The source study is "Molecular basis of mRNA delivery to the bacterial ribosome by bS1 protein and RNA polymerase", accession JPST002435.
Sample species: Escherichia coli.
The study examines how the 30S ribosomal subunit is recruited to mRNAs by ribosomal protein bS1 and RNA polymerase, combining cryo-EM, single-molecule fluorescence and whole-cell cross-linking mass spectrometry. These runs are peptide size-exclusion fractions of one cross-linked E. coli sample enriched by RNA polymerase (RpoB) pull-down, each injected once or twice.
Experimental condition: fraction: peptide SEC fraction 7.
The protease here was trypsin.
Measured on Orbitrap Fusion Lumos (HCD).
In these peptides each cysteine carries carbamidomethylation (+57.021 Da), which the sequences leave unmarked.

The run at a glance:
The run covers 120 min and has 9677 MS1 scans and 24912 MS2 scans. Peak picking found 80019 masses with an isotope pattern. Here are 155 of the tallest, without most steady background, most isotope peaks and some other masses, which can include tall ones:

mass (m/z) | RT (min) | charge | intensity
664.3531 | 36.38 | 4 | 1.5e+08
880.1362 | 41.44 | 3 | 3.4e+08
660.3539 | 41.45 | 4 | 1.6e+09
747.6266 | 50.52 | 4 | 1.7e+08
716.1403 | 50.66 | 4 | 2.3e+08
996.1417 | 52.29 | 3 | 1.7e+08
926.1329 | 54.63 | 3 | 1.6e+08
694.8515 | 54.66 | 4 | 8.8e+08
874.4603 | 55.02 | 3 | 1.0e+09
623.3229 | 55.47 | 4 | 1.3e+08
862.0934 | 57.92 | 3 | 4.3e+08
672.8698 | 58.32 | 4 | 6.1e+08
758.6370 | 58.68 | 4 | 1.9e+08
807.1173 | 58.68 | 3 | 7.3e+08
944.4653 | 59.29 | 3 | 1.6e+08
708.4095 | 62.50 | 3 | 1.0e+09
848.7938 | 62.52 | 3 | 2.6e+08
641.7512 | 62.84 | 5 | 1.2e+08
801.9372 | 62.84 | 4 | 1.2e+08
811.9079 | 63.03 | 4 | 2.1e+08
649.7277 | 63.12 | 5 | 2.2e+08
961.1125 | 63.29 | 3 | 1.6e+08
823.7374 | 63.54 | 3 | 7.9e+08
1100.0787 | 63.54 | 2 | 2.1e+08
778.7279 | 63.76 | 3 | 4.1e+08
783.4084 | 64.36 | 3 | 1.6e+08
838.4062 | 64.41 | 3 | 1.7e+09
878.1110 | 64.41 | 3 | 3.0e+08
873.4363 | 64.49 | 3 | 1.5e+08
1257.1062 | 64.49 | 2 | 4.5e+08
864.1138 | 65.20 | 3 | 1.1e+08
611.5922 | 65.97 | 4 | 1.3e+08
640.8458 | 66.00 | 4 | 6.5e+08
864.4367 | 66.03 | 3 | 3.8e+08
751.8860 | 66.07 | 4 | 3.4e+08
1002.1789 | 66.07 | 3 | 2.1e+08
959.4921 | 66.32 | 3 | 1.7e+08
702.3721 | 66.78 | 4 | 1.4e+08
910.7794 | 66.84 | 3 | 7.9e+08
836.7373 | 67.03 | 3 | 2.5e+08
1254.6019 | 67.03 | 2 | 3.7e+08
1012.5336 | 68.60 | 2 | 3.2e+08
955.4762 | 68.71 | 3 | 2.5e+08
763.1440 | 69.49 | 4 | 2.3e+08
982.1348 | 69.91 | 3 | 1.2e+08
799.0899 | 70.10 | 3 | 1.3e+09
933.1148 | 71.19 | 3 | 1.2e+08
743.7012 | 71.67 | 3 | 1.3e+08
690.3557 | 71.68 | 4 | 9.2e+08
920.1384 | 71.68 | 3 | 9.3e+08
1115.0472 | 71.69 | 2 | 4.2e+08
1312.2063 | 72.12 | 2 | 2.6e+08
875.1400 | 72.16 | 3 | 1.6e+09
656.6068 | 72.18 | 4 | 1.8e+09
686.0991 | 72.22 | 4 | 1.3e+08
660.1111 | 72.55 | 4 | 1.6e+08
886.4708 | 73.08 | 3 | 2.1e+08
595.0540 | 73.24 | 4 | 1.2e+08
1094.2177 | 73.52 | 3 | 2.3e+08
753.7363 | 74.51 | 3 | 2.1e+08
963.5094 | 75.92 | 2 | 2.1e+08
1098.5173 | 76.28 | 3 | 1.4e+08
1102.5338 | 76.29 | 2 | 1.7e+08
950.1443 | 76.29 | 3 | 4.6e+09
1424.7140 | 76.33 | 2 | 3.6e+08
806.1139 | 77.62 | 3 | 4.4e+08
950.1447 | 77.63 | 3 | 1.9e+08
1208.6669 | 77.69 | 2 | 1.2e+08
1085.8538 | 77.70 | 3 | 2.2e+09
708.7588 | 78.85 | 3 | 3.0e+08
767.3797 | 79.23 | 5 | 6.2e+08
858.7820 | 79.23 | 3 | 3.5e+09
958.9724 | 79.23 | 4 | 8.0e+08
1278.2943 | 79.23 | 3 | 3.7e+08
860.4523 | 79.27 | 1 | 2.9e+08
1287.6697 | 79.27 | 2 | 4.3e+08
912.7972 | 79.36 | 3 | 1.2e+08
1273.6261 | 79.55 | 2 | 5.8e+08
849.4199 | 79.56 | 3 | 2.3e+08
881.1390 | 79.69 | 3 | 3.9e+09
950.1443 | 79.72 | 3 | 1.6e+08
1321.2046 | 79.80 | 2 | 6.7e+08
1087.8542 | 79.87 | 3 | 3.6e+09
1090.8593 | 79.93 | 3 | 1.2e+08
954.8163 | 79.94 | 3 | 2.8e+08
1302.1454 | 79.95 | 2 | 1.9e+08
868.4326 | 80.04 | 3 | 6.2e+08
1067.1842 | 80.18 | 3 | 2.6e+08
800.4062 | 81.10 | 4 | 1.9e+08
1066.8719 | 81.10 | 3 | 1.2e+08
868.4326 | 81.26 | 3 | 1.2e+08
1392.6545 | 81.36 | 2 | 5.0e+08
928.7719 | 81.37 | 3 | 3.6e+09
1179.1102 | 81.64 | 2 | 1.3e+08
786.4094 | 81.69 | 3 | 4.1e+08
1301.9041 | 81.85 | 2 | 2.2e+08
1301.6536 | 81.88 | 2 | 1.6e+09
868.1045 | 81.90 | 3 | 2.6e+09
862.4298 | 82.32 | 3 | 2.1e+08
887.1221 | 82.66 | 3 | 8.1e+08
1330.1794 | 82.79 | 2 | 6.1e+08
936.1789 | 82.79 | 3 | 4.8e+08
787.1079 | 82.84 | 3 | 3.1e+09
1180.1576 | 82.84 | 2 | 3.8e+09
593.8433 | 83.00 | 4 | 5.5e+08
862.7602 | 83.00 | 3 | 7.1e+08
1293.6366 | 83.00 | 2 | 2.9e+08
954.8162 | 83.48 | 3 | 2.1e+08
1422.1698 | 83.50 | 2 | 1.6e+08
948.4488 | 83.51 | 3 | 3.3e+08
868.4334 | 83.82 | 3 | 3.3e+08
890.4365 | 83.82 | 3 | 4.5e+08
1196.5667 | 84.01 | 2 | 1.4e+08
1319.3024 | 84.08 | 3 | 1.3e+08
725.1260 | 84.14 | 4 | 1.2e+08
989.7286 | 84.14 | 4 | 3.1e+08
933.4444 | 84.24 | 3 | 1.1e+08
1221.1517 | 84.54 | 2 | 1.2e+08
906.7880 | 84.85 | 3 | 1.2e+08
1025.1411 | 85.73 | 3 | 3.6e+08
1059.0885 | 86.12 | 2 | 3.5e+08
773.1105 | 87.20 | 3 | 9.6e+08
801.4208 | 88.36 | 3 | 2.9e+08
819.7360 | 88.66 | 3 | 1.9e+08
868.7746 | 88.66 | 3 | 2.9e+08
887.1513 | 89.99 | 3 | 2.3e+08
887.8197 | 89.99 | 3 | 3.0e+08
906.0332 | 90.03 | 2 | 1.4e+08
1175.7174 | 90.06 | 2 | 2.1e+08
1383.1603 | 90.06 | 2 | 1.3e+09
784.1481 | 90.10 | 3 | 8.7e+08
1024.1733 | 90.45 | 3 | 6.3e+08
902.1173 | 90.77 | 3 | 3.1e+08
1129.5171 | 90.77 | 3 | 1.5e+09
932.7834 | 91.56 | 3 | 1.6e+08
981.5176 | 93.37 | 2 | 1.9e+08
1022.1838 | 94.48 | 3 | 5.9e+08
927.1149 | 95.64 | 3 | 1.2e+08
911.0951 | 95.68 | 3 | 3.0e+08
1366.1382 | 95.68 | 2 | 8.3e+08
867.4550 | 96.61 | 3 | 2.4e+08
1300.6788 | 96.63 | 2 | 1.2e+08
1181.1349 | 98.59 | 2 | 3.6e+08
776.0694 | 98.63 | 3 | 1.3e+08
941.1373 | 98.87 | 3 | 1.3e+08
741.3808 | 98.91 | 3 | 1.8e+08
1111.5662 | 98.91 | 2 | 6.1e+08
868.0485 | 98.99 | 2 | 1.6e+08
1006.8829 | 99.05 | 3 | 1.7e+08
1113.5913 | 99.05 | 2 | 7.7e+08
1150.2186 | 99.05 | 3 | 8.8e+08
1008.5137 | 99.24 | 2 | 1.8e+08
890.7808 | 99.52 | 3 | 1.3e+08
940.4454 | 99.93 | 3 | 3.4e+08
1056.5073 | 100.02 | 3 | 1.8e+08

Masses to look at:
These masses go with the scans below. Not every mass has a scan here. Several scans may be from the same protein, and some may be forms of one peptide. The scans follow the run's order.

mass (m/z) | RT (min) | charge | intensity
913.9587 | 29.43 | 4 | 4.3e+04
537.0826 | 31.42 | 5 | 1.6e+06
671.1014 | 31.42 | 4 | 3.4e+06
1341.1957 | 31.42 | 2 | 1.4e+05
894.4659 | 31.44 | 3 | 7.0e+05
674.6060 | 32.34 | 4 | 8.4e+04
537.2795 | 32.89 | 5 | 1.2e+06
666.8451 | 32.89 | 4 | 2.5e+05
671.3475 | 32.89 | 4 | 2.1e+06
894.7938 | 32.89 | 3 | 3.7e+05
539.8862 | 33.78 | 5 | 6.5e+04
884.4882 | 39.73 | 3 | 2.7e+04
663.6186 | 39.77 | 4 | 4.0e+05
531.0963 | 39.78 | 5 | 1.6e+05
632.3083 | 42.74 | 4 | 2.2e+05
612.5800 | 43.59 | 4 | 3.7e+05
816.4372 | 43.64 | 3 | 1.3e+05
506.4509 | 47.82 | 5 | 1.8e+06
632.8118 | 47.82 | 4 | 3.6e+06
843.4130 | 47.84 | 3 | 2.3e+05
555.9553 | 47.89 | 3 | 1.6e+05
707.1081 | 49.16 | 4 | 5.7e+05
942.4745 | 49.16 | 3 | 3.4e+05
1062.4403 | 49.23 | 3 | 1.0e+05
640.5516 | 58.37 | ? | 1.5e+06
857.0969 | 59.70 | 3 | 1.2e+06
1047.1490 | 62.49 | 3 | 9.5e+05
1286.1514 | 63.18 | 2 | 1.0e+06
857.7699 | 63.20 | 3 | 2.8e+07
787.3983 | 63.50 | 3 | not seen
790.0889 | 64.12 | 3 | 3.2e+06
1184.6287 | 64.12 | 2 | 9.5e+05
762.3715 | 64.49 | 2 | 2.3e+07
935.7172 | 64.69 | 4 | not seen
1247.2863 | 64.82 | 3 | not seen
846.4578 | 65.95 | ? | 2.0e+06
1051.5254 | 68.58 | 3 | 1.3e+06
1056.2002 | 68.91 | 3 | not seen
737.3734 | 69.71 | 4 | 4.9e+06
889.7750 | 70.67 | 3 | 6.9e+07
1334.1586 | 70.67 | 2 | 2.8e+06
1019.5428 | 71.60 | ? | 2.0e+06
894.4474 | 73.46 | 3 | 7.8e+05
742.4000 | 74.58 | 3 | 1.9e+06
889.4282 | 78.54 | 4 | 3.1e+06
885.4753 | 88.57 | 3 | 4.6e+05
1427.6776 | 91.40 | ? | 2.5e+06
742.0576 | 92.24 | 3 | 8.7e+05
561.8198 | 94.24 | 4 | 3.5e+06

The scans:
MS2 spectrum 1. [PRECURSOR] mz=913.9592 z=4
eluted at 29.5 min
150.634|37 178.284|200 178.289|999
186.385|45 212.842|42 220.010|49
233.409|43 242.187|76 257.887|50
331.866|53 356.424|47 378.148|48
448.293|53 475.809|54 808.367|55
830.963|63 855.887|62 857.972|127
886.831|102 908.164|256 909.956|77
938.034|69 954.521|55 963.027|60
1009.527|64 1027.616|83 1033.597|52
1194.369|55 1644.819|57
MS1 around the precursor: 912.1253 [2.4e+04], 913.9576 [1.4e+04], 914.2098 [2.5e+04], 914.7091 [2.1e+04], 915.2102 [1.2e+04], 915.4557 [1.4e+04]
Candidate: unidentified

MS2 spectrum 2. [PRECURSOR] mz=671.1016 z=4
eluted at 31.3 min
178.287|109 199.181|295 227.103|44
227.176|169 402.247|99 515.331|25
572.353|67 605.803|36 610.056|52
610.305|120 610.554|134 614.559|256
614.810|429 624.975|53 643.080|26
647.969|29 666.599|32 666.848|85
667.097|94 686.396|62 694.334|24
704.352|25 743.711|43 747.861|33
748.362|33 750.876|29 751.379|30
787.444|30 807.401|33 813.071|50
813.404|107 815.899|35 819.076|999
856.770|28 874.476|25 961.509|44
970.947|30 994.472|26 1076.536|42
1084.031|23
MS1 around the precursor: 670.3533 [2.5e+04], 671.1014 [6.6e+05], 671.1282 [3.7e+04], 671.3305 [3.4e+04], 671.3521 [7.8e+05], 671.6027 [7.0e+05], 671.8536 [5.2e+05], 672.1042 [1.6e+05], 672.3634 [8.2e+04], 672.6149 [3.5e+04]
Candidate: ILPELKDDKEISSHDSSTNGLINR, very high, 99%
From: Glucose-6-phosphate isomerase (pgi, P0A6T2)
Ion assignments:
199.181 a2
227.103 internal PE
227.176 b2
402.247 y3
515.331 y4
572.353 y5
614.559 y22++++
614.810 y22++++ isotope
624.975 y17+++
666.599 precursor-H2O++++
666.848 precursor-NH3++++
667.097 precursor-NH3++++ isotope
686.396 y6
694.334 y13++
743.711 y20+++
750.876 y14++
751.379 y14++ isotope
787.444 y7
819.076 y22+++
856.770 y23+++
874.476 y8
961.509 y9
994.472 y18++
1076.536 y10
1084.031 b20++

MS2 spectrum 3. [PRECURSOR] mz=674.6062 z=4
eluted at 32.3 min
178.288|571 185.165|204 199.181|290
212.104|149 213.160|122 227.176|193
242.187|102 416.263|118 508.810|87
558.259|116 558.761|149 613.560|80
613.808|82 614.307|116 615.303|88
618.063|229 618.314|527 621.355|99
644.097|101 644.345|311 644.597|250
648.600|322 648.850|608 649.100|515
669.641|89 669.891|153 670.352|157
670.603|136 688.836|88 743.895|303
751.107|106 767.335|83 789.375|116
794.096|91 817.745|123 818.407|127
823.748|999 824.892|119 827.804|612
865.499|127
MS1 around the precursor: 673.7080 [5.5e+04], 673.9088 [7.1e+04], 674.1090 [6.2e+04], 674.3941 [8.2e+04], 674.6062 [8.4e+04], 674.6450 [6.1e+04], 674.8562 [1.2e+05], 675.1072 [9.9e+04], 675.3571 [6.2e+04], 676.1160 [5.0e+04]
Candidate: no confident match

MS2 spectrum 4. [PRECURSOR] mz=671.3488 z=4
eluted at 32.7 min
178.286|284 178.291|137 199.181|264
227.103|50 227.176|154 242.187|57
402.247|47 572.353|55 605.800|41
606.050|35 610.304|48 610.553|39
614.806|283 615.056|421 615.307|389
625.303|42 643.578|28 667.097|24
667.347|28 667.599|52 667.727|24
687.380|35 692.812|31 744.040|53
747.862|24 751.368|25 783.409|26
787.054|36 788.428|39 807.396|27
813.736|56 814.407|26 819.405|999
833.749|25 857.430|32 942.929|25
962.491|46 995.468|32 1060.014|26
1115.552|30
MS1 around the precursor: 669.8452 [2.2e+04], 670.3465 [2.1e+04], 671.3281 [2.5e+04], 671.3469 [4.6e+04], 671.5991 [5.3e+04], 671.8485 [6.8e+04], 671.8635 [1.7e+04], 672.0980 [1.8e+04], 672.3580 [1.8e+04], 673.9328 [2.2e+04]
Against scan 2, this peptide measures about 0.99 Da heavier. The peaks in common include that scan's b2, y3 and y5. Moved by the same mass, divided by the ion's charge: that scan's y6 to 687.380, y7 to 788.428, y9 to 962.491, y14++ to 751.368, y17+++ to 625.303.
Candidate: ILPELKDDKEISSHDSSTN(+0.98)GLINR, high, 90%
From: Glucose-6-phosphate isomerase (pgi, P0A6T2)
Ion assignments:
199.181 a2
227.103 internal PE
227.176 b2
242.187 internal LK
402.247 y3
572.353 y5
614.806 y22++++
615.056 y22++++ isotope
615.307 y22++++ 2nd isotope
625.303 y17+++
667.097 precursor-NH3++++
667.347 precursor-NH3++++ isotope
667.599 precursor-NH3++++ 2nd isotope
687.380 y6
744.040 y20+++
751.368 y14++
787.054 y21+++
788.428 y7
819.405 y22+++
962.491 y9
1115.552 y20++

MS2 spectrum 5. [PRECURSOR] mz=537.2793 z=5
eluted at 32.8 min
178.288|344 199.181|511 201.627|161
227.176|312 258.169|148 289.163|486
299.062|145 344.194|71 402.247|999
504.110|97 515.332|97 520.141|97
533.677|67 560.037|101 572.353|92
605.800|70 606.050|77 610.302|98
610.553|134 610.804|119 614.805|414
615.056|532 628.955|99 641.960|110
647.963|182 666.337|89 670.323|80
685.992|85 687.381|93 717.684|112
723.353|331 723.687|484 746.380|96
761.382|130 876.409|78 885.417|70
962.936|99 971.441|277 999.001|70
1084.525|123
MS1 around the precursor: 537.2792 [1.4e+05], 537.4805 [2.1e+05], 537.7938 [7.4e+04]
The same neutral mass as scan 4, at another charge and at about the same time. The peaks in common include scan 4's b2, y3, y5 and y6.
Candidate: ILPELKDDKEISSHDSSTN(+0.98)GLINR, high, 85% or something else, very low, 15%
From: Glucose-6-phosphate isomerase (pgi, P0A6T2)
Ion assignments:
199.181 a2
201.627 y3++
227.176 b2
258.169 y4++
289.163 y2
344.194 y6++
402.247 y3
515.332 y4
533.677 precursor-H2O^5
572.353 y5
687.381 y6
723.353 b20+++
723.687 b20+++ isotope
1084.525 b20++

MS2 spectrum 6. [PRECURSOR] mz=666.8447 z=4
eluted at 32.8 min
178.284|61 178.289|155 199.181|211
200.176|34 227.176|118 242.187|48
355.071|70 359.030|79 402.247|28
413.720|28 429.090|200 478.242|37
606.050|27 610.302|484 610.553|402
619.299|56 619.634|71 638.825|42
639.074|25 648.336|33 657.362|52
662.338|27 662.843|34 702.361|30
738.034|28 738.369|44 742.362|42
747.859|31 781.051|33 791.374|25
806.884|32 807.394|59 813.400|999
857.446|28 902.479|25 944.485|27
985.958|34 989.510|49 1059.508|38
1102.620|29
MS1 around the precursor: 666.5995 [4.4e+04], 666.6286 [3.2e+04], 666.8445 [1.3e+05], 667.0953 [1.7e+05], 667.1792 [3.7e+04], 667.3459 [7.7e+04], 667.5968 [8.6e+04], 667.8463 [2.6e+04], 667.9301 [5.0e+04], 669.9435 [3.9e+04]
Candidate: ILPELKDDKEISSHDSSTN(-17.03)GLINR, very low, 35% or something else, moderate, 65%
From: Glucose-6-phosphate isomerase (pgi, P0A6T2), if the peptide is right
Ion assignments:
199.181 a2
227.176 b2
242.187 internal LK
402.247 y3
610.302 y22++++
610.553 y22++++ isotope
619.299 y17+++
619.634 y17+++ isotope
662.338 precursor-H2O++++
738.034 y20+++
738.369 y20+++ isotope
742.362 y14++
781.051 y21+++
806.884 y15++
813.400 y22+++
857.446 y8
944.485 y9
985.958 y18++
1059.508 y10

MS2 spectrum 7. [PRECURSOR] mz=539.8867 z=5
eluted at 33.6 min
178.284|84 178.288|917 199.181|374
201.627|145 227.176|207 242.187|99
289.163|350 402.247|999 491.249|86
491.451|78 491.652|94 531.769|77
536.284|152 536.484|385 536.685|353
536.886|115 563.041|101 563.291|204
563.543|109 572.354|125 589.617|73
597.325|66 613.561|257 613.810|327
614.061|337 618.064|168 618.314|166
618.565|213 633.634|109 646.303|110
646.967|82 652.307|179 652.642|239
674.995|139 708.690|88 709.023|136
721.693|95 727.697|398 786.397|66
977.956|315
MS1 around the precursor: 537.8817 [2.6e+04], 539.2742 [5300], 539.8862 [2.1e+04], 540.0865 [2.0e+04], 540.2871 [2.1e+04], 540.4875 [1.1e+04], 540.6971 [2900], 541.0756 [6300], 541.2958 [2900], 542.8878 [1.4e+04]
Candidate: unidentified

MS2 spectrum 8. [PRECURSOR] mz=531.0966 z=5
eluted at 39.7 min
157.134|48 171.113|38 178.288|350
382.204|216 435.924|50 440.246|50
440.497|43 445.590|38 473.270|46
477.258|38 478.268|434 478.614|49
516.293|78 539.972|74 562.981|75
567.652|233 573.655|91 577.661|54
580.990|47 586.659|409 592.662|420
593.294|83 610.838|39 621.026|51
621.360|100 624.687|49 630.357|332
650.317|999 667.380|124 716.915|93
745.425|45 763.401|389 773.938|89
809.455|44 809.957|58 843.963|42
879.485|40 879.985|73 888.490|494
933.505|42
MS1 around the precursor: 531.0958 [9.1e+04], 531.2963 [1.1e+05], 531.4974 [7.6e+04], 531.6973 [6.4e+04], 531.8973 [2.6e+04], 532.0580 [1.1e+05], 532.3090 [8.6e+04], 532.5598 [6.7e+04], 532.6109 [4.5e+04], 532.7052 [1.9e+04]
Candidate: RFQQAGHKPVALVGGATGLIGDPSFK, very high, 99%
From: Tyrosine--tRNA ligase (tyrS, P0AGK0)
Ion assignments:
171.113 internal VA
382.204 y7++
477.258 b8++
478.268 y4
516.293 b15+++
539.972 b16+++
573.655 b17+++
592.662 b18+++
593.294 y5
610.838 b11++
630.357 b19+++
650.317 y6
667.380 b12++
716.915 b13++
745.425 b14++
763.401 y7
773.938 b15++
809.455 b16++
809.957 b16++ isotope
879.485 b18-H2O++
879.985 b18-H2O++ isotope
888.490 b18++
933.505 y9

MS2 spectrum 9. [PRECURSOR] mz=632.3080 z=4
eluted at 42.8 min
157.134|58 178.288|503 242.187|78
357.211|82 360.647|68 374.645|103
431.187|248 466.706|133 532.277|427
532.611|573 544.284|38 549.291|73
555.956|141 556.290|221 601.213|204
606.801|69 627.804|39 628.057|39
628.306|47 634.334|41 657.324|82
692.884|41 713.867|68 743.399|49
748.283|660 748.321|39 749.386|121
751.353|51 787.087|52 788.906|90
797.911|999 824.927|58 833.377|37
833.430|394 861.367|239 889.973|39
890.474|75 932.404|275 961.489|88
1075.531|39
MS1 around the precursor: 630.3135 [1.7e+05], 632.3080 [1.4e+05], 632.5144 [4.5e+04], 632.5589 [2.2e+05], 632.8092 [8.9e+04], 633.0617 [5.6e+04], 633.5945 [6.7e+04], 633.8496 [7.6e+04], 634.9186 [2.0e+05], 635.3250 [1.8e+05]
Candidate: M(+15.99)VPCD(-18.01)FIAPAITHNPLSDHHQK, high, 85% or something else, very low, 15%
From: Glucose-6-phosphate isomerase (pgi, P0A6T2)
Ion assignments:
532.277 y14+++
532.611 y14+++ isotope
549.291 y4
555.956 y15+++
556.290 y15+++ isotope
601.213 b5
606.801 y10++
627.804 precursor-H2O++++
628.057 precursor-NH3++++
628.306 precursor-NH3++++ isotope
634.334 internal PAITHN
657.324 y11++
713.867 y12++
748.283 b6
749.386 y13++
751.353 y6
788.906 y14-H2O++
797.911 y14++
833.377 a7
833.430 y15++
861.367 b7
889.973 y16++
890.474 y16++ isotope
932.404 b8
961.489 y8
1075.531 y9

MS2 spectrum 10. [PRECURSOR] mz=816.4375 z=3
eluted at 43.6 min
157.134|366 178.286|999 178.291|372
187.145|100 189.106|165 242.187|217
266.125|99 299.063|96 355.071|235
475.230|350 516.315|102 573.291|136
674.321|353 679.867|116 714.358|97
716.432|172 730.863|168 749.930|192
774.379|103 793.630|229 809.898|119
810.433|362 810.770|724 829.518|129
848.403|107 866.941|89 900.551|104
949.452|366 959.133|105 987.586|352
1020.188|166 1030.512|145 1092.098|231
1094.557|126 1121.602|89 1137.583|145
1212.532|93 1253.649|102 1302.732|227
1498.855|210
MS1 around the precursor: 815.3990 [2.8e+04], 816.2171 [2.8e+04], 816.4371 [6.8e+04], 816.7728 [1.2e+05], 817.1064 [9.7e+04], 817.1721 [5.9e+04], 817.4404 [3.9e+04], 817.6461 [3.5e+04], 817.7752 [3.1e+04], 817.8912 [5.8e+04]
Candidate: APREEQHTPVSDISALTVGQALK, high, 90%
From: RNA chaperone ProQ (proQ, P45577)
Ion assignments:
242.187 y2-H2O
266.125 internal QH
475.230 b8++
516.315 y5
573.291 b10++
674.321 b12++
716.432 y7
730.863 b13++
749.930 y15++
774.379 b14++
809.898 b15++
810.433 precursor-H2O+++
810.770 precursor-NH3+++
829.518 y8
848.403 b7
900.551 y9
949.452 b8
987.586 y10
1094.557 b21++
1302.732 y13
1498.855 y15

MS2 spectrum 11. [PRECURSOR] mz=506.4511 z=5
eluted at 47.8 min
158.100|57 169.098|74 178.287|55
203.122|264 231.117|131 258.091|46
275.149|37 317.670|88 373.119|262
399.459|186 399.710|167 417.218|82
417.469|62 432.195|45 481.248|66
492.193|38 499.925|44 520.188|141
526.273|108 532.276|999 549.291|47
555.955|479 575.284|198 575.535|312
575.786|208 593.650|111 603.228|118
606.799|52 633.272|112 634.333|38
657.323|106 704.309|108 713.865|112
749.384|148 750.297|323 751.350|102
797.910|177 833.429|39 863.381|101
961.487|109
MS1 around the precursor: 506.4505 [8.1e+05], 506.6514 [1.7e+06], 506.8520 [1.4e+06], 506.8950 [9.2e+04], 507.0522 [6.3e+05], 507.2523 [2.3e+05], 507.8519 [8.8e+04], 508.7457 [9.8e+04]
Against scan 9, this peptide measures about 2.02 Da heavier. The peaks in common include that scan's y10++, y11++, y12++, y13++, y14++, y14+++, y15++ and y15+++. Moved by the same mass: scan 9's b5 to 603.228, b6 to 750.297, b7 to 863.381.
Candidate: MVPCDFIAPAITHNPLSDHHQK, very high, 99%
From: Glucose-6-phosphate isomerase (pgi, P0A6T2)
Ion assignments:
169.098 internal AP
203.122 a2
231.117 b2
258.091 internal PC
275.149 y4++
373.119 internal PCD
481.248 y8++
499.925 y13+++
520.188 internal PCDF
532.276 y14+++
549.291 y4
555.955 y15+++
593.650 y16+++
603.228 b5
606.799 y10++
633.272 internal PCDFI
634.333 internal PAITHN
657.323 y11++
704.309 internal PCDFIA
713.865 y12++
749.384 y13++
750.297 b6
751.350 y6
797.910 y14++
833.429 y15++
863.381 b7
961.487 y8

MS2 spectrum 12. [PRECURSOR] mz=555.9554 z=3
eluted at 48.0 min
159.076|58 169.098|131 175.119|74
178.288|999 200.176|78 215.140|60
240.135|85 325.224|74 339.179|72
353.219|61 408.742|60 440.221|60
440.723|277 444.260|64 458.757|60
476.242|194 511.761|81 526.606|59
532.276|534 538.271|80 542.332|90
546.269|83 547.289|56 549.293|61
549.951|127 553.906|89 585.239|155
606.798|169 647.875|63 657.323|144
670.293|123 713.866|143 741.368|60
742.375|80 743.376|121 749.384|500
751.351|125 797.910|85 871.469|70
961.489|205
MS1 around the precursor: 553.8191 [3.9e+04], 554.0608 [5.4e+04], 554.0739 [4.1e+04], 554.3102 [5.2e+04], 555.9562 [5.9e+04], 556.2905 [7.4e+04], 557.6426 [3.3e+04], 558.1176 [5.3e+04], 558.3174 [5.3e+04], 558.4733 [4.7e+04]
Against scan 11, this peptide measures about 862.37 Da lighter. Recurring here: scan 11's y6, y8, y10++, y11++, y12++, y13++, y14++ and y14+++.
Candidate: APAITHNPLSDHHQK, very high, 99%
From: Glucose-6-phosphate isomerase (pgi, P0A6T2)
Ion assignments:
169.098 b2
240.135 b3
325.224 a4
353.219 b4
476.242 y12+++
532.276 y14+++
538.271 y9++
549.293 y4
549.951 precursor-H2O+++
606.798 y10++
657.323 y11++
713.866 y12++
749.384 y13++
751.351 y6
797.910 y14++
961.489 y8

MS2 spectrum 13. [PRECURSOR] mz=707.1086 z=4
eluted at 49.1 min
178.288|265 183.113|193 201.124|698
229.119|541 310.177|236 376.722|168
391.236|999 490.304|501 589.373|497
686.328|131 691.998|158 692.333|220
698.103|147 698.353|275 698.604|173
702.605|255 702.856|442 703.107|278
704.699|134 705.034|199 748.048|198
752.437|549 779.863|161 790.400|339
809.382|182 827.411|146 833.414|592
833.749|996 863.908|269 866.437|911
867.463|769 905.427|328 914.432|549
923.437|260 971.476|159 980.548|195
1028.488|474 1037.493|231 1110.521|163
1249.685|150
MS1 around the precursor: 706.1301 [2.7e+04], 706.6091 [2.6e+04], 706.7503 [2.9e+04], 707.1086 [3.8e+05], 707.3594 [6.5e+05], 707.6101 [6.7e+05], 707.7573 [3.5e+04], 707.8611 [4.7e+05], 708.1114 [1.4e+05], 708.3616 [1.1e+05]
Candidate: EVVEQEYRDQGKDPATLDYVVPFK, high, 90%
From: Glucose-6-phosphate isomerase (pgi, P0A6T2)
Ion assignments:
201.124 a2
229.119 b2
310.177 b3-H2O
376.722 y6++
391.236 y3
490.304 y4
589.373 y5
691.998 b18+++
692.333 b18+++ isotope
702.605 precursor-H2O++++
702.856 precursor-NH3++++
703.107 precursor-NH3++++ isotope
704.699 y18+++
705.034 y18+++ isotope
752.437 y6
779.863 b13-H2O++
790.400 y20+++
833.414 y21+++
833.749 y21+++ isotope
863.908 b15-H2O++
866.437 y22+++
867.463 y7
914.432 b16-H2O++
923.437 b16++
980.548 y8
1028.488 b18-H2O++
1037.493 b18++
1110.521 b19-NH3++
1249.685 y11

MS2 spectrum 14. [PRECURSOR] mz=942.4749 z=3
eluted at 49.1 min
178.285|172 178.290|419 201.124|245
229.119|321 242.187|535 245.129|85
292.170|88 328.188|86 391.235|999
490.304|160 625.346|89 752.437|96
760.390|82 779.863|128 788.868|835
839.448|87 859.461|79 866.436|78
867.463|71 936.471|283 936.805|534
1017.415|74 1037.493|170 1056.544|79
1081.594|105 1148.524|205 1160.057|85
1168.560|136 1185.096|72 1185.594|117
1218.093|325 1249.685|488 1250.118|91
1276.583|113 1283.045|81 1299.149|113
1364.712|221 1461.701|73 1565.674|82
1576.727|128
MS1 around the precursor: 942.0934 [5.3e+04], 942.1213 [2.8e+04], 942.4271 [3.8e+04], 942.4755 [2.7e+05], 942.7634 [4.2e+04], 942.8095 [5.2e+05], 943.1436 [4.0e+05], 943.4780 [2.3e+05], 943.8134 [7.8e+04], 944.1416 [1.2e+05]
Same neutral mass as scan 13, in a different charge state and at about the same time. The peaks in common include that scan's b2, b18++, y3, y4, y6, y7, y11 and y22+++.
Candidate: EVVEQEYRDQGKDPATLDYVVPFK, very high, 98%
From: Glucose-6-phosphate isomerase (pgi, P0A6T2)
Ion assignments:
201.124 a2
229.119 b2
245.129 internal PF
328.188 b3
391.235 y3
490.304 y4
625.346 y11++
752.437 y6
779.863 b13-H2O++
788.868 b13++
839.448 y15++
866.436 y22+++
867.463 y7
936.471 precursor-H2O+++
936.805 precursor-NH3+++
1037.493 b18++
1056.544 y18++
1081.594 y9
1148.524 b9
1168.560 b20++
1185.096 y20++
1185.594 y20++ isotope
1218.093 b21++
1249.685 y11
1276.583 b10
1299.149 y22++
1364.712 y12
1461.701 b12
1576.727 b13

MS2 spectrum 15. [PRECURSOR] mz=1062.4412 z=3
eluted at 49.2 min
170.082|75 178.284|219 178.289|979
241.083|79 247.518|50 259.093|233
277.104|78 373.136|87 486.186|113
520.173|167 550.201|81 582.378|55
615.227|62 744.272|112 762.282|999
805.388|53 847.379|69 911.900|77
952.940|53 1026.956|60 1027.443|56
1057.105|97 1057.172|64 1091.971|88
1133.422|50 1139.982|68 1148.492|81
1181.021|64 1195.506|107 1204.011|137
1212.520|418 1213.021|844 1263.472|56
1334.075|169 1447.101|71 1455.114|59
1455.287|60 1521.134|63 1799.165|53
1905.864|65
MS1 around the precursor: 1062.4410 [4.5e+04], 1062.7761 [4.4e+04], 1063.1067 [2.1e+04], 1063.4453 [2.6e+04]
Candidate: DGEAM(+15.99)PIENHLQLNDETEENQPDSGEEE, high, 90%
From: Chromosome partition protein MukE (mukE, Q8XDG1)
Ion assignments:
259.093 y2-H2O
277.104 y2
373.136 b4
486.186 internal PDSGE
520.173 b5
550.201 y5
615.227 internal PDSGEE
744.272 y7-H2O
762.282 y7
847.379 b15++
911.900 b16++
1026.956 b18++
1133.422 y10
1139.982 b20-NH3++
1148.492 b20++
1204.011 b21-NH3++
1212.520 b21++
1213.021 b21++ isotope
1455.114 b26++

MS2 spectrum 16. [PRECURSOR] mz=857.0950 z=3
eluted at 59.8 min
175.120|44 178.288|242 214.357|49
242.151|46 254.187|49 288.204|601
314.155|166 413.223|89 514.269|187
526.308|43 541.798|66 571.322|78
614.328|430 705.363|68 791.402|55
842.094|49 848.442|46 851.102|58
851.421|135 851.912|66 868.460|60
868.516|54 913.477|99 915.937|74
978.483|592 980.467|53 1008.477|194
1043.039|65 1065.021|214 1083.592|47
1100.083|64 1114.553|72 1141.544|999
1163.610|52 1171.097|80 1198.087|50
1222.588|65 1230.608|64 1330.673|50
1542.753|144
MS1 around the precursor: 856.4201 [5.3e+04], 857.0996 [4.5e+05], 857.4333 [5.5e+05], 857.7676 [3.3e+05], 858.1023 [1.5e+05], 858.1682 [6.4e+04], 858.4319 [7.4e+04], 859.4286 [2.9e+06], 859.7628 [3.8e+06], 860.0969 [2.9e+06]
Candidate: no confident match

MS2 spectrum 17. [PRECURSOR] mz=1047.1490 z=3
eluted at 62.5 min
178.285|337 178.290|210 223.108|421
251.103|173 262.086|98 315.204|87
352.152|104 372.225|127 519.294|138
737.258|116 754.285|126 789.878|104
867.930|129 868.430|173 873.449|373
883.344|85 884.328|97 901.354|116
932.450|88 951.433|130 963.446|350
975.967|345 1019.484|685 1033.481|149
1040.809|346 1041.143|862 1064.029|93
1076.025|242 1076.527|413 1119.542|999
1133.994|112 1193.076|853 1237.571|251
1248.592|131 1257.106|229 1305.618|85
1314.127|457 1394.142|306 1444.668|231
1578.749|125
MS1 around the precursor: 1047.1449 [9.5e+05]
Candidate: SYTCNQFSLSSERPMIGFCPGAEFGPAK as its M+1 isotope, very high, 99%
From: Lipopolysaccharide heptosyltransferase 2 (waaF, P37692)
Ion assignments:
223.108 a2
251.103 b2
262.086 internal TC
315.204 y3
352.152 b3
372.225 y4
519.294 y5
737.258 b6-NH3
754.285 b6
789.878 y15++
867.930 y16++
868.430 y16++ isotope
873.449 y9
883.344 b7-H2O
884.328 b7-NH3
901.354 b7
932.450 y17++
951.433 b16++
963.446 y26+++
975.967 y18++
1019.484 y19++
1033.481 y10
1040.809 precursor-H2O+++
1041.143 precursor-NH3+++
1076.025 y20++
1076.527 y20++ isotope
1119.542 y21++
1193.076 y22++
1237.571 y12
1248.592 y23-NH3++
1257.106 y23++
1305.618 y24-NH3++
1314.127 y24++
1394.142 y25++
1444.668 y26++
1578.749 y15

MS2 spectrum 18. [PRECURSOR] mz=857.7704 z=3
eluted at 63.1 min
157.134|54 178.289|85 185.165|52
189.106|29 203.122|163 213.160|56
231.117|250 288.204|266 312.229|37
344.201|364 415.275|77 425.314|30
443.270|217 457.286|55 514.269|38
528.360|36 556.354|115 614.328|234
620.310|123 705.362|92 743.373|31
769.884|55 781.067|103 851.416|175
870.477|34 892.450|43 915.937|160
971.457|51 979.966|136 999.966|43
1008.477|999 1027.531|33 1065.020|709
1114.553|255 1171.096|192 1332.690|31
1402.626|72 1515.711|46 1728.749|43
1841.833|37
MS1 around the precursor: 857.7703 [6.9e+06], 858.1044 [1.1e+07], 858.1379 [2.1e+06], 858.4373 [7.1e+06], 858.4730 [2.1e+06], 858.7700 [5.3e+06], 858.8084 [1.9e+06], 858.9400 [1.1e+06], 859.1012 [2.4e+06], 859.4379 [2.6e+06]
Candidate: MVLVLGQEYEGLPDAARDPNDLR, very high, 99%
From: Uncharacterized tRNA/rRNA methyltransferase YfiF (yfiF, P0AGJ6)
Ion assignments:
185.165 internal VL-CO
203.122 a2
213.160 internal VL
231.117 b2
288.204 y2
312.229 internal VLV
344.201 b3
415.275 a4
425.314 internal VLVL
443.270 b4
514.269 y9++
528.360 a5
556.354 b5
614.328 y5
620.310 y11++
705.362 y13++
743.373 y20+++
769.884 y14++
781.067 y21+++
851.416 y15++
870.477 b8
915.937 y16++
971.457 y17-NH3++
979.966 y17++
999.966 y18-NH3++
1008.477 y18++
1027.531 y9
1065.020 y19++
1114.553 y20++
1171.096 y21++
1332.690 b12

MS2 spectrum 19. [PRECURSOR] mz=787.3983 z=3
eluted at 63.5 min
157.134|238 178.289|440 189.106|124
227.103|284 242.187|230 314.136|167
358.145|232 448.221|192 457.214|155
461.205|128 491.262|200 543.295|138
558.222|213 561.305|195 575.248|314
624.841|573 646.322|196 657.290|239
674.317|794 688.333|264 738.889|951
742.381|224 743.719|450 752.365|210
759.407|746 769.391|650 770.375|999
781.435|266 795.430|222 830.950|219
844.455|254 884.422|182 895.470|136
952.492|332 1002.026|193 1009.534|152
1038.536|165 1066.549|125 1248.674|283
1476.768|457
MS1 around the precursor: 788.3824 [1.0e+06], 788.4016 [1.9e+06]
Candidate: MPEVNEAIPMPLGHGALEIGER, very high, 99%
From: Lipopolysaccharide heptosyltransferase 2 (waaF, P37692)
Ion assignments:
358.145 b3
457.214 b4
491.262 y9++
624.841 y12++
738.889 y14++
743.719 y21+++
795.430 y15++
830.950 y16++
844.455 y8
884.422 b8
895.470 y17++
952.492 y18++
1002.026 y19++
1038.536 y10
1066.549 y20++
1248.674 y12
1476.768 y14

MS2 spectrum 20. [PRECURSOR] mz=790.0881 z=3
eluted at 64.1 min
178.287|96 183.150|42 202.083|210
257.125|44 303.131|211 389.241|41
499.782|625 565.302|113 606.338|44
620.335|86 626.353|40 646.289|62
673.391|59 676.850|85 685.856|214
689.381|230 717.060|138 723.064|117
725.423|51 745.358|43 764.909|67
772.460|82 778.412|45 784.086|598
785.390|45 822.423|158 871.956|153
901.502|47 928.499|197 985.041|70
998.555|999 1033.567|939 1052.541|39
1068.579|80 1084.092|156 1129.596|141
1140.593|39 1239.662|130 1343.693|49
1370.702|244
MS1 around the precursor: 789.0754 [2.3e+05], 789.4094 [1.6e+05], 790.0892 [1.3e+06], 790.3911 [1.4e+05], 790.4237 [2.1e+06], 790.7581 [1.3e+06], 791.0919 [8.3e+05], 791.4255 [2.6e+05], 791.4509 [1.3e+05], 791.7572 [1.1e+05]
Candidate: SNTPILVDGKDVMPEVNAVLEK, very high, 99%
From: Glucose-6-phosphate isomerase (pgi, P0A6T2)
Ion assignments:
202.083 b2
303.131 b3
389.241 y3
499.782 y9++
565.302 y10++
620.335 b12++
626.353 b6
673.391 y6
676.850 b13-H2O++
685.856 b13++
689.381 y19+++
723.064 y20+++
725.423 b7
764.909 y14++
772.460 y7
784.086 precursor-H2O+++
822.423 y15++
871.956 y16++
901.502 y8
928.499 y17++
985.041 y18++
998.555 y9
1033.567 y19++
1084.092 y20++
1129.596 y10
1140.593 b11
1239.662 b12
1343.693 y12
1370.702 b13

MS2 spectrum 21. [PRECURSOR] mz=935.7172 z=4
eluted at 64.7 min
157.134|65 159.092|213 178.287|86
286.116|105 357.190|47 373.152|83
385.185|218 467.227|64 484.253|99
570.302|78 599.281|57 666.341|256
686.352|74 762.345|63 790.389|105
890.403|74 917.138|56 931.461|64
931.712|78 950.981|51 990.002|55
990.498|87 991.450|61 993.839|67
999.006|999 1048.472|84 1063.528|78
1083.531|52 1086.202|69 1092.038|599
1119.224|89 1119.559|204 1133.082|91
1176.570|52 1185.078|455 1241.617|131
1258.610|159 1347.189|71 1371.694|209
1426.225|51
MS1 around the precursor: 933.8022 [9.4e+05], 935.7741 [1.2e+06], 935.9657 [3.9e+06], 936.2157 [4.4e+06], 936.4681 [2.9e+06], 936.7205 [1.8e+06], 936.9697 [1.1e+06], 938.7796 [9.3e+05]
Candidate: NGNVVDYQTGPIIWGEPGTNGQHAFYQLIHQGTK, high, 90%
From: Glucose-6-phosphate isomerase (pgi, P0A6T2)
Ion assignments:
159.092 immonium W
286.116 b3
357.190 a4
373.152 internal WGE
385.185 b4
467.227 b5-NH3
484.253 b5
570.302 y5
599.281 b6
666.341 y18+++
762.345 b7
790.389 y21+++
890.403 b8
917.138 y25+++
931.461 precursor-NH3++++
931.712 precursor-NH3++++ isotope
990.002 y18-H2O++
990.498 y18-NH3++
991.450 b9
999.006 y18++
1048.472 b10
1063.528 y19++
1083.531 y20-NH3++
1086.202 y29+++
1092.038 y20++
1119.224 y30+++
1119.559 y30+++ isotope
1176.570 y21-NH3++
1185.078 y21++
1241.617 y22++
1258.610 b12
1371.694 b13

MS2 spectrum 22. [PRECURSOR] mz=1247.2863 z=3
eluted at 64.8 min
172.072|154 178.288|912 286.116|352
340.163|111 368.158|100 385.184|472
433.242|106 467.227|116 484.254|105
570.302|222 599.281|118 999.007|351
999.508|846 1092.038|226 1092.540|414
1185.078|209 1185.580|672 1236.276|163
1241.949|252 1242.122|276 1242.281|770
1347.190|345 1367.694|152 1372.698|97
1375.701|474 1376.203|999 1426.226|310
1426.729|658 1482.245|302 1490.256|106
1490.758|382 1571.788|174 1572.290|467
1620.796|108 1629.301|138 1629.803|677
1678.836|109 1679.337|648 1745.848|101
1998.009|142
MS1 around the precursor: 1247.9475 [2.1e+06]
Same neutral mass as scan 21, at another charge and at about the same time. Shared peaks include scan 21's b3, b4, b5, b6, y5, y18++, y20++ and y21++.
Candidate: NGNVVDYQTGPIIWGEPGTNGQHAFYQLIHQGTK, high, 90%
From: Glucose-6-phosphate isomerase (pgi, P0A6T2)
Ion assignments:
172.072 b2
286.116 b3
368.158 b4-NH3
385.184 b4
433.242 y4
467.227 b5-NH3
484.254 b5
570.302 y5
599.281 b6
999.007 y18++
1092.038 y20++
1092.540 y20++ isotope
1185.078 y21++

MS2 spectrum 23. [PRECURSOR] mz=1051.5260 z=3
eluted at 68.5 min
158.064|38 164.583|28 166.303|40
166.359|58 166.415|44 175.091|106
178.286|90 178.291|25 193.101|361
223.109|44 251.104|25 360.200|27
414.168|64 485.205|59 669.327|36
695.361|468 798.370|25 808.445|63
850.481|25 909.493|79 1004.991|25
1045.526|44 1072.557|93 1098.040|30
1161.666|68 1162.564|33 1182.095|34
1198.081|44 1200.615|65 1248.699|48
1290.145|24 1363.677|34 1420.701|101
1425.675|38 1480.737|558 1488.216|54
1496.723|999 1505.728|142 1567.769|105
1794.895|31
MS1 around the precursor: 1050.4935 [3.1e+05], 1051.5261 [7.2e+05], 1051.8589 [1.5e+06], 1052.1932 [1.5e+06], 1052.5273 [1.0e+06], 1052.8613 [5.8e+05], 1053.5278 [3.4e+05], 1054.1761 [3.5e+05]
Candidate: FTDAQGNQHEGIITSGTFSPTLGYSIALAR, low, 60% or something else, low, 40%
From: Aminomethyltransferase (gcvT, P27248), if the peptide is right
Ion assignments:
850.481 y8
1045.526 precursor-H2O+++
1161.666 y11
1248.699 y12
1480.737 b29-H2O++

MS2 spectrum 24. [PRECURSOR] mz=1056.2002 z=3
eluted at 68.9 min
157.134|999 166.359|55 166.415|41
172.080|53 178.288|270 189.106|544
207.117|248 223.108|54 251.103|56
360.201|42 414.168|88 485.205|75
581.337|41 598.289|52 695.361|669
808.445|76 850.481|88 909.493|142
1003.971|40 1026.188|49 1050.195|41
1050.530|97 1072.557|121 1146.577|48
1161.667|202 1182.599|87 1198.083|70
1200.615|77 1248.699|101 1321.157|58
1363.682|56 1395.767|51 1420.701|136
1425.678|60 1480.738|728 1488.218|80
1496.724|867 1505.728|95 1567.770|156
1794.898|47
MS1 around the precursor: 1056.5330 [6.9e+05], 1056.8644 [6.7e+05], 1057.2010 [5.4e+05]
Candidate: FTDAQGNQHE(+14.02)GIITSGTFSPTLGYSIALAR, very low, 25% or FTD(+14.02)AQGNQHEGIITSGTFSPTLGYSIALAR, very low, 10% or something else, moderate, 65%
Positional isomers that this scan does not fully resolve.
From: Aminomethyltransferase (gcvT, P27248), if the peptide is right
Ion assignments (first sequence):
581.337 y11++
850.481 y8
1050.195 precursor-H2O+++
1050.530 precursor-NH3+++
1161.667 y11
1248.699 y12
1395.767 y13
1425.678 b13
1488.218 b29-NH3++

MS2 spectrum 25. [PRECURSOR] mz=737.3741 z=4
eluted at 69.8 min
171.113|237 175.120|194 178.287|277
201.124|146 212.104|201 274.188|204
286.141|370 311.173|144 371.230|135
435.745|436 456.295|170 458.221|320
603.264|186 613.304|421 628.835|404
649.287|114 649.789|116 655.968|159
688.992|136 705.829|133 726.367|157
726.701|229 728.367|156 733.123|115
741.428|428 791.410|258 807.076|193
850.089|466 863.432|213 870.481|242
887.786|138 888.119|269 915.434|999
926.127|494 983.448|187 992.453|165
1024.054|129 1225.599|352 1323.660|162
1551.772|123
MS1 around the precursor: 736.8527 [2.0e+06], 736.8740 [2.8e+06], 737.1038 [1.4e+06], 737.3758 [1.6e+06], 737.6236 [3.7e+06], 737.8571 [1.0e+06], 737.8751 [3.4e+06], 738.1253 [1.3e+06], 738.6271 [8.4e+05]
Candidate: GLDIEELPHVVNYELPNVPEDYVHR, high, 90%
From: ATP-dependent RNA helicase RhlE (rhlE, P25888)
Ion assignments:
171.113 b2
175.120 y1
212.104 internal PN
286.141 b3
311.173 internal PNV
458.221 y7++
613.304 y10++
726.367 y18+++
726.701 y18+++ isotope
733.123 precursor-NH3++++
807.076 y20+++
850.089 y21+++
887.786 y22+++
888.119 y22+++ isotope
915.434 y7
926.127 y23+++
1225.599 y10

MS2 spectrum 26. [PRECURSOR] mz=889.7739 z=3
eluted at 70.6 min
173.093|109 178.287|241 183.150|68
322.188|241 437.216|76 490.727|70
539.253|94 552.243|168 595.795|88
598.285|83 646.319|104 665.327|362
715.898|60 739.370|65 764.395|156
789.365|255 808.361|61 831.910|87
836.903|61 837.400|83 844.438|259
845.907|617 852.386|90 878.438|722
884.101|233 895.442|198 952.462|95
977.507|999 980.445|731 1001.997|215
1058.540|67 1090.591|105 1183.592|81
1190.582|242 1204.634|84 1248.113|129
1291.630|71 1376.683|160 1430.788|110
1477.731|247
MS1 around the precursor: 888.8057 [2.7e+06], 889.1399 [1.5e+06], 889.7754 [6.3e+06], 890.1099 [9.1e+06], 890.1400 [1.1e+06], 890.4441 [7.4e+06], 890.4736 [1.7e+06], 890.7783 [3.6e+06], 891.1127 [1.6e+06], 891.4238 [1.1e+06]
Candidate: TAEGGAEHVQPITGDNIVNVLDDFR, very high, 99%
From: Uncharacterized tRNA/rRNA methyltransferase YfiF (yfiF, P0AGJ6)
Ion assignments:
173.093 b2
322.188 y2
437.216 y3
490.727 b10++
539.253 b11++
552.243 y4
595.795 b12++
598.285 internal PITGDN
646.319 b13++
665.327 y5
739.370 y13++
764.395 y6
789.365 b16++
836.903 b17-H2O++
837.400 b17-NH3++
844.438 y15++
845.907 b17++
852.386 b9
878.438 y7
884.101 precursor-NH3+++
895.442 b18++
952.462 b19++
977.507 y8
980.445 b10
1001.997 b20++
1058.540 b21++
1090.591 y9
1183.592 y22++
1190.582 b12
1204.634 y10
1248.113 y23++
1291.630 b13
1376.683 y12
1477.731 y13

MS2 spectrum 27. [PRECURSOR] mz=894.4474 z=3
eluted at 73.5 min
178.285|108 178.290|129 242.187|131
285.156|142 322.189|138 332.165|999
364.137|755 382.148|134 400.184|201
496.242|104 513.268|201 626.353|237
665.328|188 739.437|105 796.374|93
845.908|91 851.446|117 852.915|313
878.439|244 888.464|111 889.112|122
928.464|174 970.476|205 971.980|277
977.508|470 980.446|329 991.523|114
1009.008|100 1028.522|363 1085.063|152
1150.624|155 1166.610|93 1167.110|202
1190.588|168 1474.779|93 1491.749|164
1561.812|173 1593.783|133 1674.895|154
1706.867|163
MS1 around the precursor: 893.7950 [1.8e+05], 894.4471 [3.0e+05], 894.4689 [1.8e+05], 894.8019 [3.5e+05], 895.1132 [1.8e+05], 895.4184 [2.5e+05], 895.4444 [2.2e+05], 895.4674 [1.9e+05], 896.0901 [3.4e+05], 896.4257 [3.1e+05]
Candidate: not identified

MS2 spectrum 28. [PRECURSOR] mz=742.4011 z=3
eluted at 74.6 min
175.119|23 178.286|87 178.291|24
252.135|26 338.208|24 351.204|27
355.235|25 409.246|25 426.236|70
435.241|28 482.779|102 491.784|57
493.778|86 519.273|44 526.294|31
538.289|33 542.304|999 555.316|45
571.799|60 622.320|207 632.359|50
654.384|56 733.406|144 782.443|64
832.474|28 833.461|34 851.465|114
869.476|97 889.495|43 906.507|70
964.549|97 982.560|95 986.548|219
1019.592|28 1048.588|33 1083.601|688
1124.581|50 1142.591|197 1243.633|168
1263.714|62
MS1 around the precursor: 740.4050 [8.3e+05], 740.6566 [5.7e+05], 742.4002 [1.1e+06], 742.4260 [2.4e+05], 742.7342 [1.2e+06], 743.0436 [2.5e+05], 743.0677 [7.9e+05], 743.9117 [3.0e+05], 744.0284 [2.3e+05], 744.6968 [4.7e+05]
Candidate: QLLAEVQSICPPGVTIMNVR, very high, 99%
From: UTP--glucose-1-phosphate uridylyltransferase (galF, P0AAB7)
Ion assignments:
175.119 y1
252.135 internal PPG
338.208 b3-NH3
351.204 internal PPGV
355.235 b3
409.246 b4-NH3
493.778 y9++
519.273 y4
538.289 b5-NH3
542.304 y10++
555.316 b5
622.320 y11++
632.359 y5
654.384 b6
733.406 y6
782.443 b7
832.474 y7
851.465 b8-H2O
869.476 b8
889.495 y8
964.549 b9-H2O
982.560 b9
986.548 y9
1083.601 y10
1124.581 b10-H2O
1142.591 b10
1243.633 y11

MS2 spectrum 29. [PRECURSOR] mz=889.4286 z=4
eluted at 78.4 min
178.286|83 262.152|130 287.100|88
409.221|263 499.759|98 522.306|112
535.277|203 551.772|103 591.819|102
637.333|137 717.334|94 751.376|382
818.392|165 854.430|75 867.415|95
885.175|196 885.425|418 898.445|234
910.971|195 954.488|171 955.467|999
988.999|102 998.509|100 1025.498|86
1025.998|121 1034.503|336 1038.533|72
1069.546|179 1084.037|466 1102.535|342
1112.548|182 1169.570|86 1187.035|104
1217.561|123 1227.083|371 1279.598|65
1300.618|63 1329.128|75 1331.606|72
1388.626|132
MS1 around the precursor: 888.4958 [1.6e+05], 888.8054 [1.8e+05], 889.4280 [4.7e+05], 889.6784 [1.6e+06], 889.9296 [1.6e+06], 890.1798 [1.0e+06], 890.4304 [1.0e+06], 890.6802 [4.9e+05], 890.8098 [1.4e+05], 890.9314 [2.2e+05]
Candidate: ENRPGYPAIAISDVSHISCVGNDFGFNDIFSR, very high, 99%
From: Phosphoheptose isomerase (gmhA, P63225)
Ion assignments:
262.152 y2
287.100 internal GND
409.221 y3
499.759 b9++
522.306 y4
535.277 b10++
551.772 y9++
591.819 b11++
637.333 y5
717.334 b6
751.376 y6
818.392 b23+++
854.430 b16++
867.415 b24+++
885.175 precursor-NH3++++
885.425 b8
898.445 y7
910.971 b17++
954.488 b18++
955.467 y8
998.509 b9
1025.498 b19-H2O++
1025.998 b19-NH3++
1034.503 b19++
1069.546 b10
1084.037 b20++
1102.535 y9
1112.548 b21++
1169.570 b22++
1187.035 y21++
1217.561 y10
1227.083 b23++
1300.618 b24++
1329.128 b25++
1331.606 y11
1388.626 y12

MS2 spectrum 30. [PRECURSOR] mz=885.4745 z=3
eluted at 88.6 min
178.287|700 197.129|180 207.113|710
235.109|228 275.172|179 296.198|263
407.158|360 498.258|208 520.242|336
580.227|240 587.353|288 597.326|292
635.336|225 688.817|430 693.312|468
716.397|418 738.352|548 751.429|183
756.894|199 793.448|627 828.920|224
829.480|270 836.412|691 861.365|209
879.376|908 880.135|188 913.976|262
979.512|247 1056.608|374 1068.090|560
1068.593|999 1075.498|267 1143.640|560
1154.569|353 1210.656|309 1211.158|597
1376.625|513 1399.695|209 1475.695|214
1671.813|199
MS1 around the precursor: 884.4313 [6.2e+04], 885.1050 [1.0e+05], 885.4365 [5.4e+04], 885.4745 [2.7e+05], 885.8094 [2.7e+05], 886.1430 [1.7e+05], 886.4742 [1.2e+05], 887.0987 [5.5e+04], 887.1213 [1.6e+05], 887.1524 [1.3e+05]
Candidate: none found

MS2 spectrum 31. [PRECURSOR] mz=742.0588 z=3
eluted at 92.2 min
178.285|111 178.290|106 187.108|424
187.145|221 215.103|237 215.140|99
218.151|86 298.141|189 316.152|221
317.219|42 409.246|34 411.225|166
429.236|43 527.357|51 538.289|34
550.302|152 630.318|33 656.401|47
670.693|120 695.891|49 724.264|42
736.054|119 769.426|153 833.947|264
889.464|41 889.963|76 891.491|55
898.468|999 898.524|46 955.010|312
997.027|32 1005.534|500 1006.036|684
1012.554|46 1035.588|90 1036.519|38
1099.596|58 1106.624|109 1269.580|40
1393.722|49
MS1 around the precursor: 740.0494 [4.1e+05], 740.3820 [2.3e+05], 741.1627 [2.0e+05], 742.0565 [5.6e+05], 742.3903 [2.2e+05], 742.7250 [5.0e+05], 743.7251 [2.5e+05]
Candidate: (-17.03)-QLLAEVQSICPPGVTIM(+15.99)NVR, low, 60% or something else, low, 40%
From: UTP--glucose-1-phosphate uridylyltransferase (galF, P0AAB7), if the peptide is right
Ion assignments:
409.246 b4
538.289 b5
550.302 y10++
630.318 y11++
736.054 precursor-H2O+++
1099.596 y10

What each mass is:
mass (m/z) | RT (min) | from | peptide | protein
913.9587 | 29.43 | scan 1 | unknown | -
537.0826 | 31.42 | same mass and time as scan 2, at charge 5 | ILPELKDDKEISSHDSSTNGLINR | pgi
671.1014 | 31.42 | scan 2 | ILPELKDDKEISSHDSSTNGLINR | pgi
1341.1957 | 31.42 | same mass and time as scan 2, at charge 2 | ILPELKDDKEISSHDSSTNGLINR | pgi
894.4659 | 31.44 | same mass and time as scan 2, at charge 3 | ILPELKDDKEISSHDSSTNGLINR | pgi
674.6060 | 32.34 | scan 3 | unknown | -
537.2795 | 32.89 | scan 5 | ILPELKDDKEISSHDSSTN(+0.98)GLINR | pgi
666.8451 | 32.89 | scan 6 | ILPELKDDKEISSHDSSTN(-17.03)GLINR (only a guess) | pgi, if the peptide is right
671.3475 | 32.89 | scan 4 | ILPELKDDKEISSHDSSTN(+0.98)GLINR | pgi
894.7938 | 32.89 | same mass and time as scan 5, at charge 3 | ILPELKDDKEISSHDSSTN(+0.98)GLINR | pgi
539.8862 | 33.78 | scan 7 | unknown | -
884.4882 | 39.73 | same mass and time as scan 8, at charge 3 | RFQQAGHKPVALVGGATGLIGDPSFK | tyrS
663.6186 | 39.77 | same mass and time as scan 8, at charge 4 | RFQQAGHKPVALVGGATGLIGDPSFK | tyrS
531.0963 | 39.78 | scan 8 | RFQQAGHKPVALVGGATGLIGDPSFK | tyrS
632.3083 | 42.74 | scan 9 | M(+15.99)VPCD(-18.01)FIAPAITHNPLSDHHQK | pgi
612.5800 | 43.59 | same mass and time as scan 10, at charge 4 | APREEQHTPVSDISALTVGQALK | proQ
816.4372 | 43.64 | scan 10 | APREEQHTPVSDISALTVGQALK | proQ
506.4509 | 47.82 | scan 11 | MVPCDFIAPAITHNPLSDHHQK | pgi
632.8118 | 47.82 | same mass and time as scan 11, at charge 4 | MVPCDFIAPAITHNPLSDHHQK | pgi
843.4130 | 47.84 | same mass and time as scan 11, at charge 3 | MVPCDFIAPAITHNPLSDHHQK | pgi
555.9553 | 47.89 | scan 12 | APAITHNPLSDHHQK | pgi
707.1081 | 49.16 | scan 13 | EVVEQEYRDQGKDPATLDYVVPFK | pgi
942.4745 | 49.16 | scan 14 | EVVEQEYRDQGKDPATLDYVVPFK | pgi
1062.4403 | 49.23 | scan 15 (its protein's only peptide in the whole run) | DGEAM(+15.99)PIENHLQLNDETEENQPDSGEEE | mukE (rests on one peptide)
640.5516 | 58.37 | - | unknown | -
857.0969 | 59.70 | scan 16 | unknown | -
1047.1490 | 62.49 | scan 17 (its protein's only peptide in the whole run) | SYTCNQFSLSSERPMIGFCPGAEFGPAK as its M+1 isotope | waaF (rests on one peptide)
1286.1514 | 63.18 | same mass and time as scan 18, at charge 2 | MVLVLGQEYEGLPDAARDPNDLR | yfiF
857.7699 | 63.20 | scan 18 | MVLVLGQEYEGLPDAARDPNDLR | yfiF
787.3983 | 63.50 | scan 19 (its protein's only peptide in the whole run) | MPEVNEAIPMPLGHGALEIGER | waaF (rests on one peptide)
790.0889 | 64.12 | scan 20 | SNTPILVDGKDVMPEVNAVLEK | pgi
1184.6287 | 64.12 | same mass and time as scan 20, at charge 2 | SNTPILVDGKDVMPEVNAVLEK | pgi
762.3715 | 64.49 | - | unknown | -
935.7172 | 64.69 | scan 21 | NGNVVDYQTGPIIWGEPGTNGQHAFYQLIHQGTK | pgi
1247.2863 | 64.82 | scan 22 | NGNVVDYQTGPIIWGEPGTNGQHAFYQLIHQGTK | pgi
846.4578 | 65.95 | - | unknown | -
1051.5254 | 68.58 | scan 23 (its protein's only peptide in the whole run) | FTDAQGNQHEGIITSGTFSPTLGYSIALAR (uncertain) | gcvT, if the peptide is right (rests on one peptide)
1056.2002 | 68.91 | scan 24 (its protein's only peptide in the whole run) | FTDAQGNQHE(+14.02)GIITSGTFSPTLGYSIALAR (only a guess) | gcvT, if the peptide is right (rests on one peptide)
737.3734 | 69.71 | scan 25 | GLDIEELPHVVNYELPNVPEDYVHR | rhlE
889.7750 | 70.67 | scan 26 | TAEGGAEHVQPITGDNIVNVLDDFR | yfiF
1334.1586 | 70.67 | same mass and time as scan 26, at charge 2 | TAEGGAEHVQPITGDNIVNVLDDFR | yfiF
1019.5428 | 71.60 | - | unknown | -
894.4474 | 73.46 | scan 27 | unknown | -
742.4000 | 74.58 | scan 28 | QLLAEVQSICPPGVTIMNVR | galF
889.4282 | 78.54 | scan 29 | ENRPGYPAIAISDVSHISCVGNDFGFNDIFSR | gmhA
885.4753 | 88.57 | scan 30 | unknown | -
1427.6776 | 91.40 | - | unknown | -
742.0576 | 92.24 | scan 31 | (-17.03)-QLLAEVQSICPPGVTIM(+15.99)NVR (uncertain) | galF, if the peptide is right
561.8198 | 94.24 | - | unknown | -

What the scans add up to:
- Scans 2, 4, 5, 9, 11, 12, 13, 14, 20, 21 and 22: 6 peptides of Glucose-6-phosphate isomerase (pgi, P0A6T2). These scans cover residues 105-126, 364-419, 438-461 and 520-543 of its 549 residues. Scan 6 may belong here too.
- Scans 17 and 19: 2 peptides of Lipopolysaccharide heptosyltransferase 2 (waaF, P37692). These scans cover residues 48-69 and 168-195 of its 348 residues.
- Scans 18 and 26: 2 peptides of Uncharacterized tRNA/rRNA methyltransferase YfiF (yfiF, P0AGJ6). These scans cover residues 242-266 and 292-314 of its 345 residues.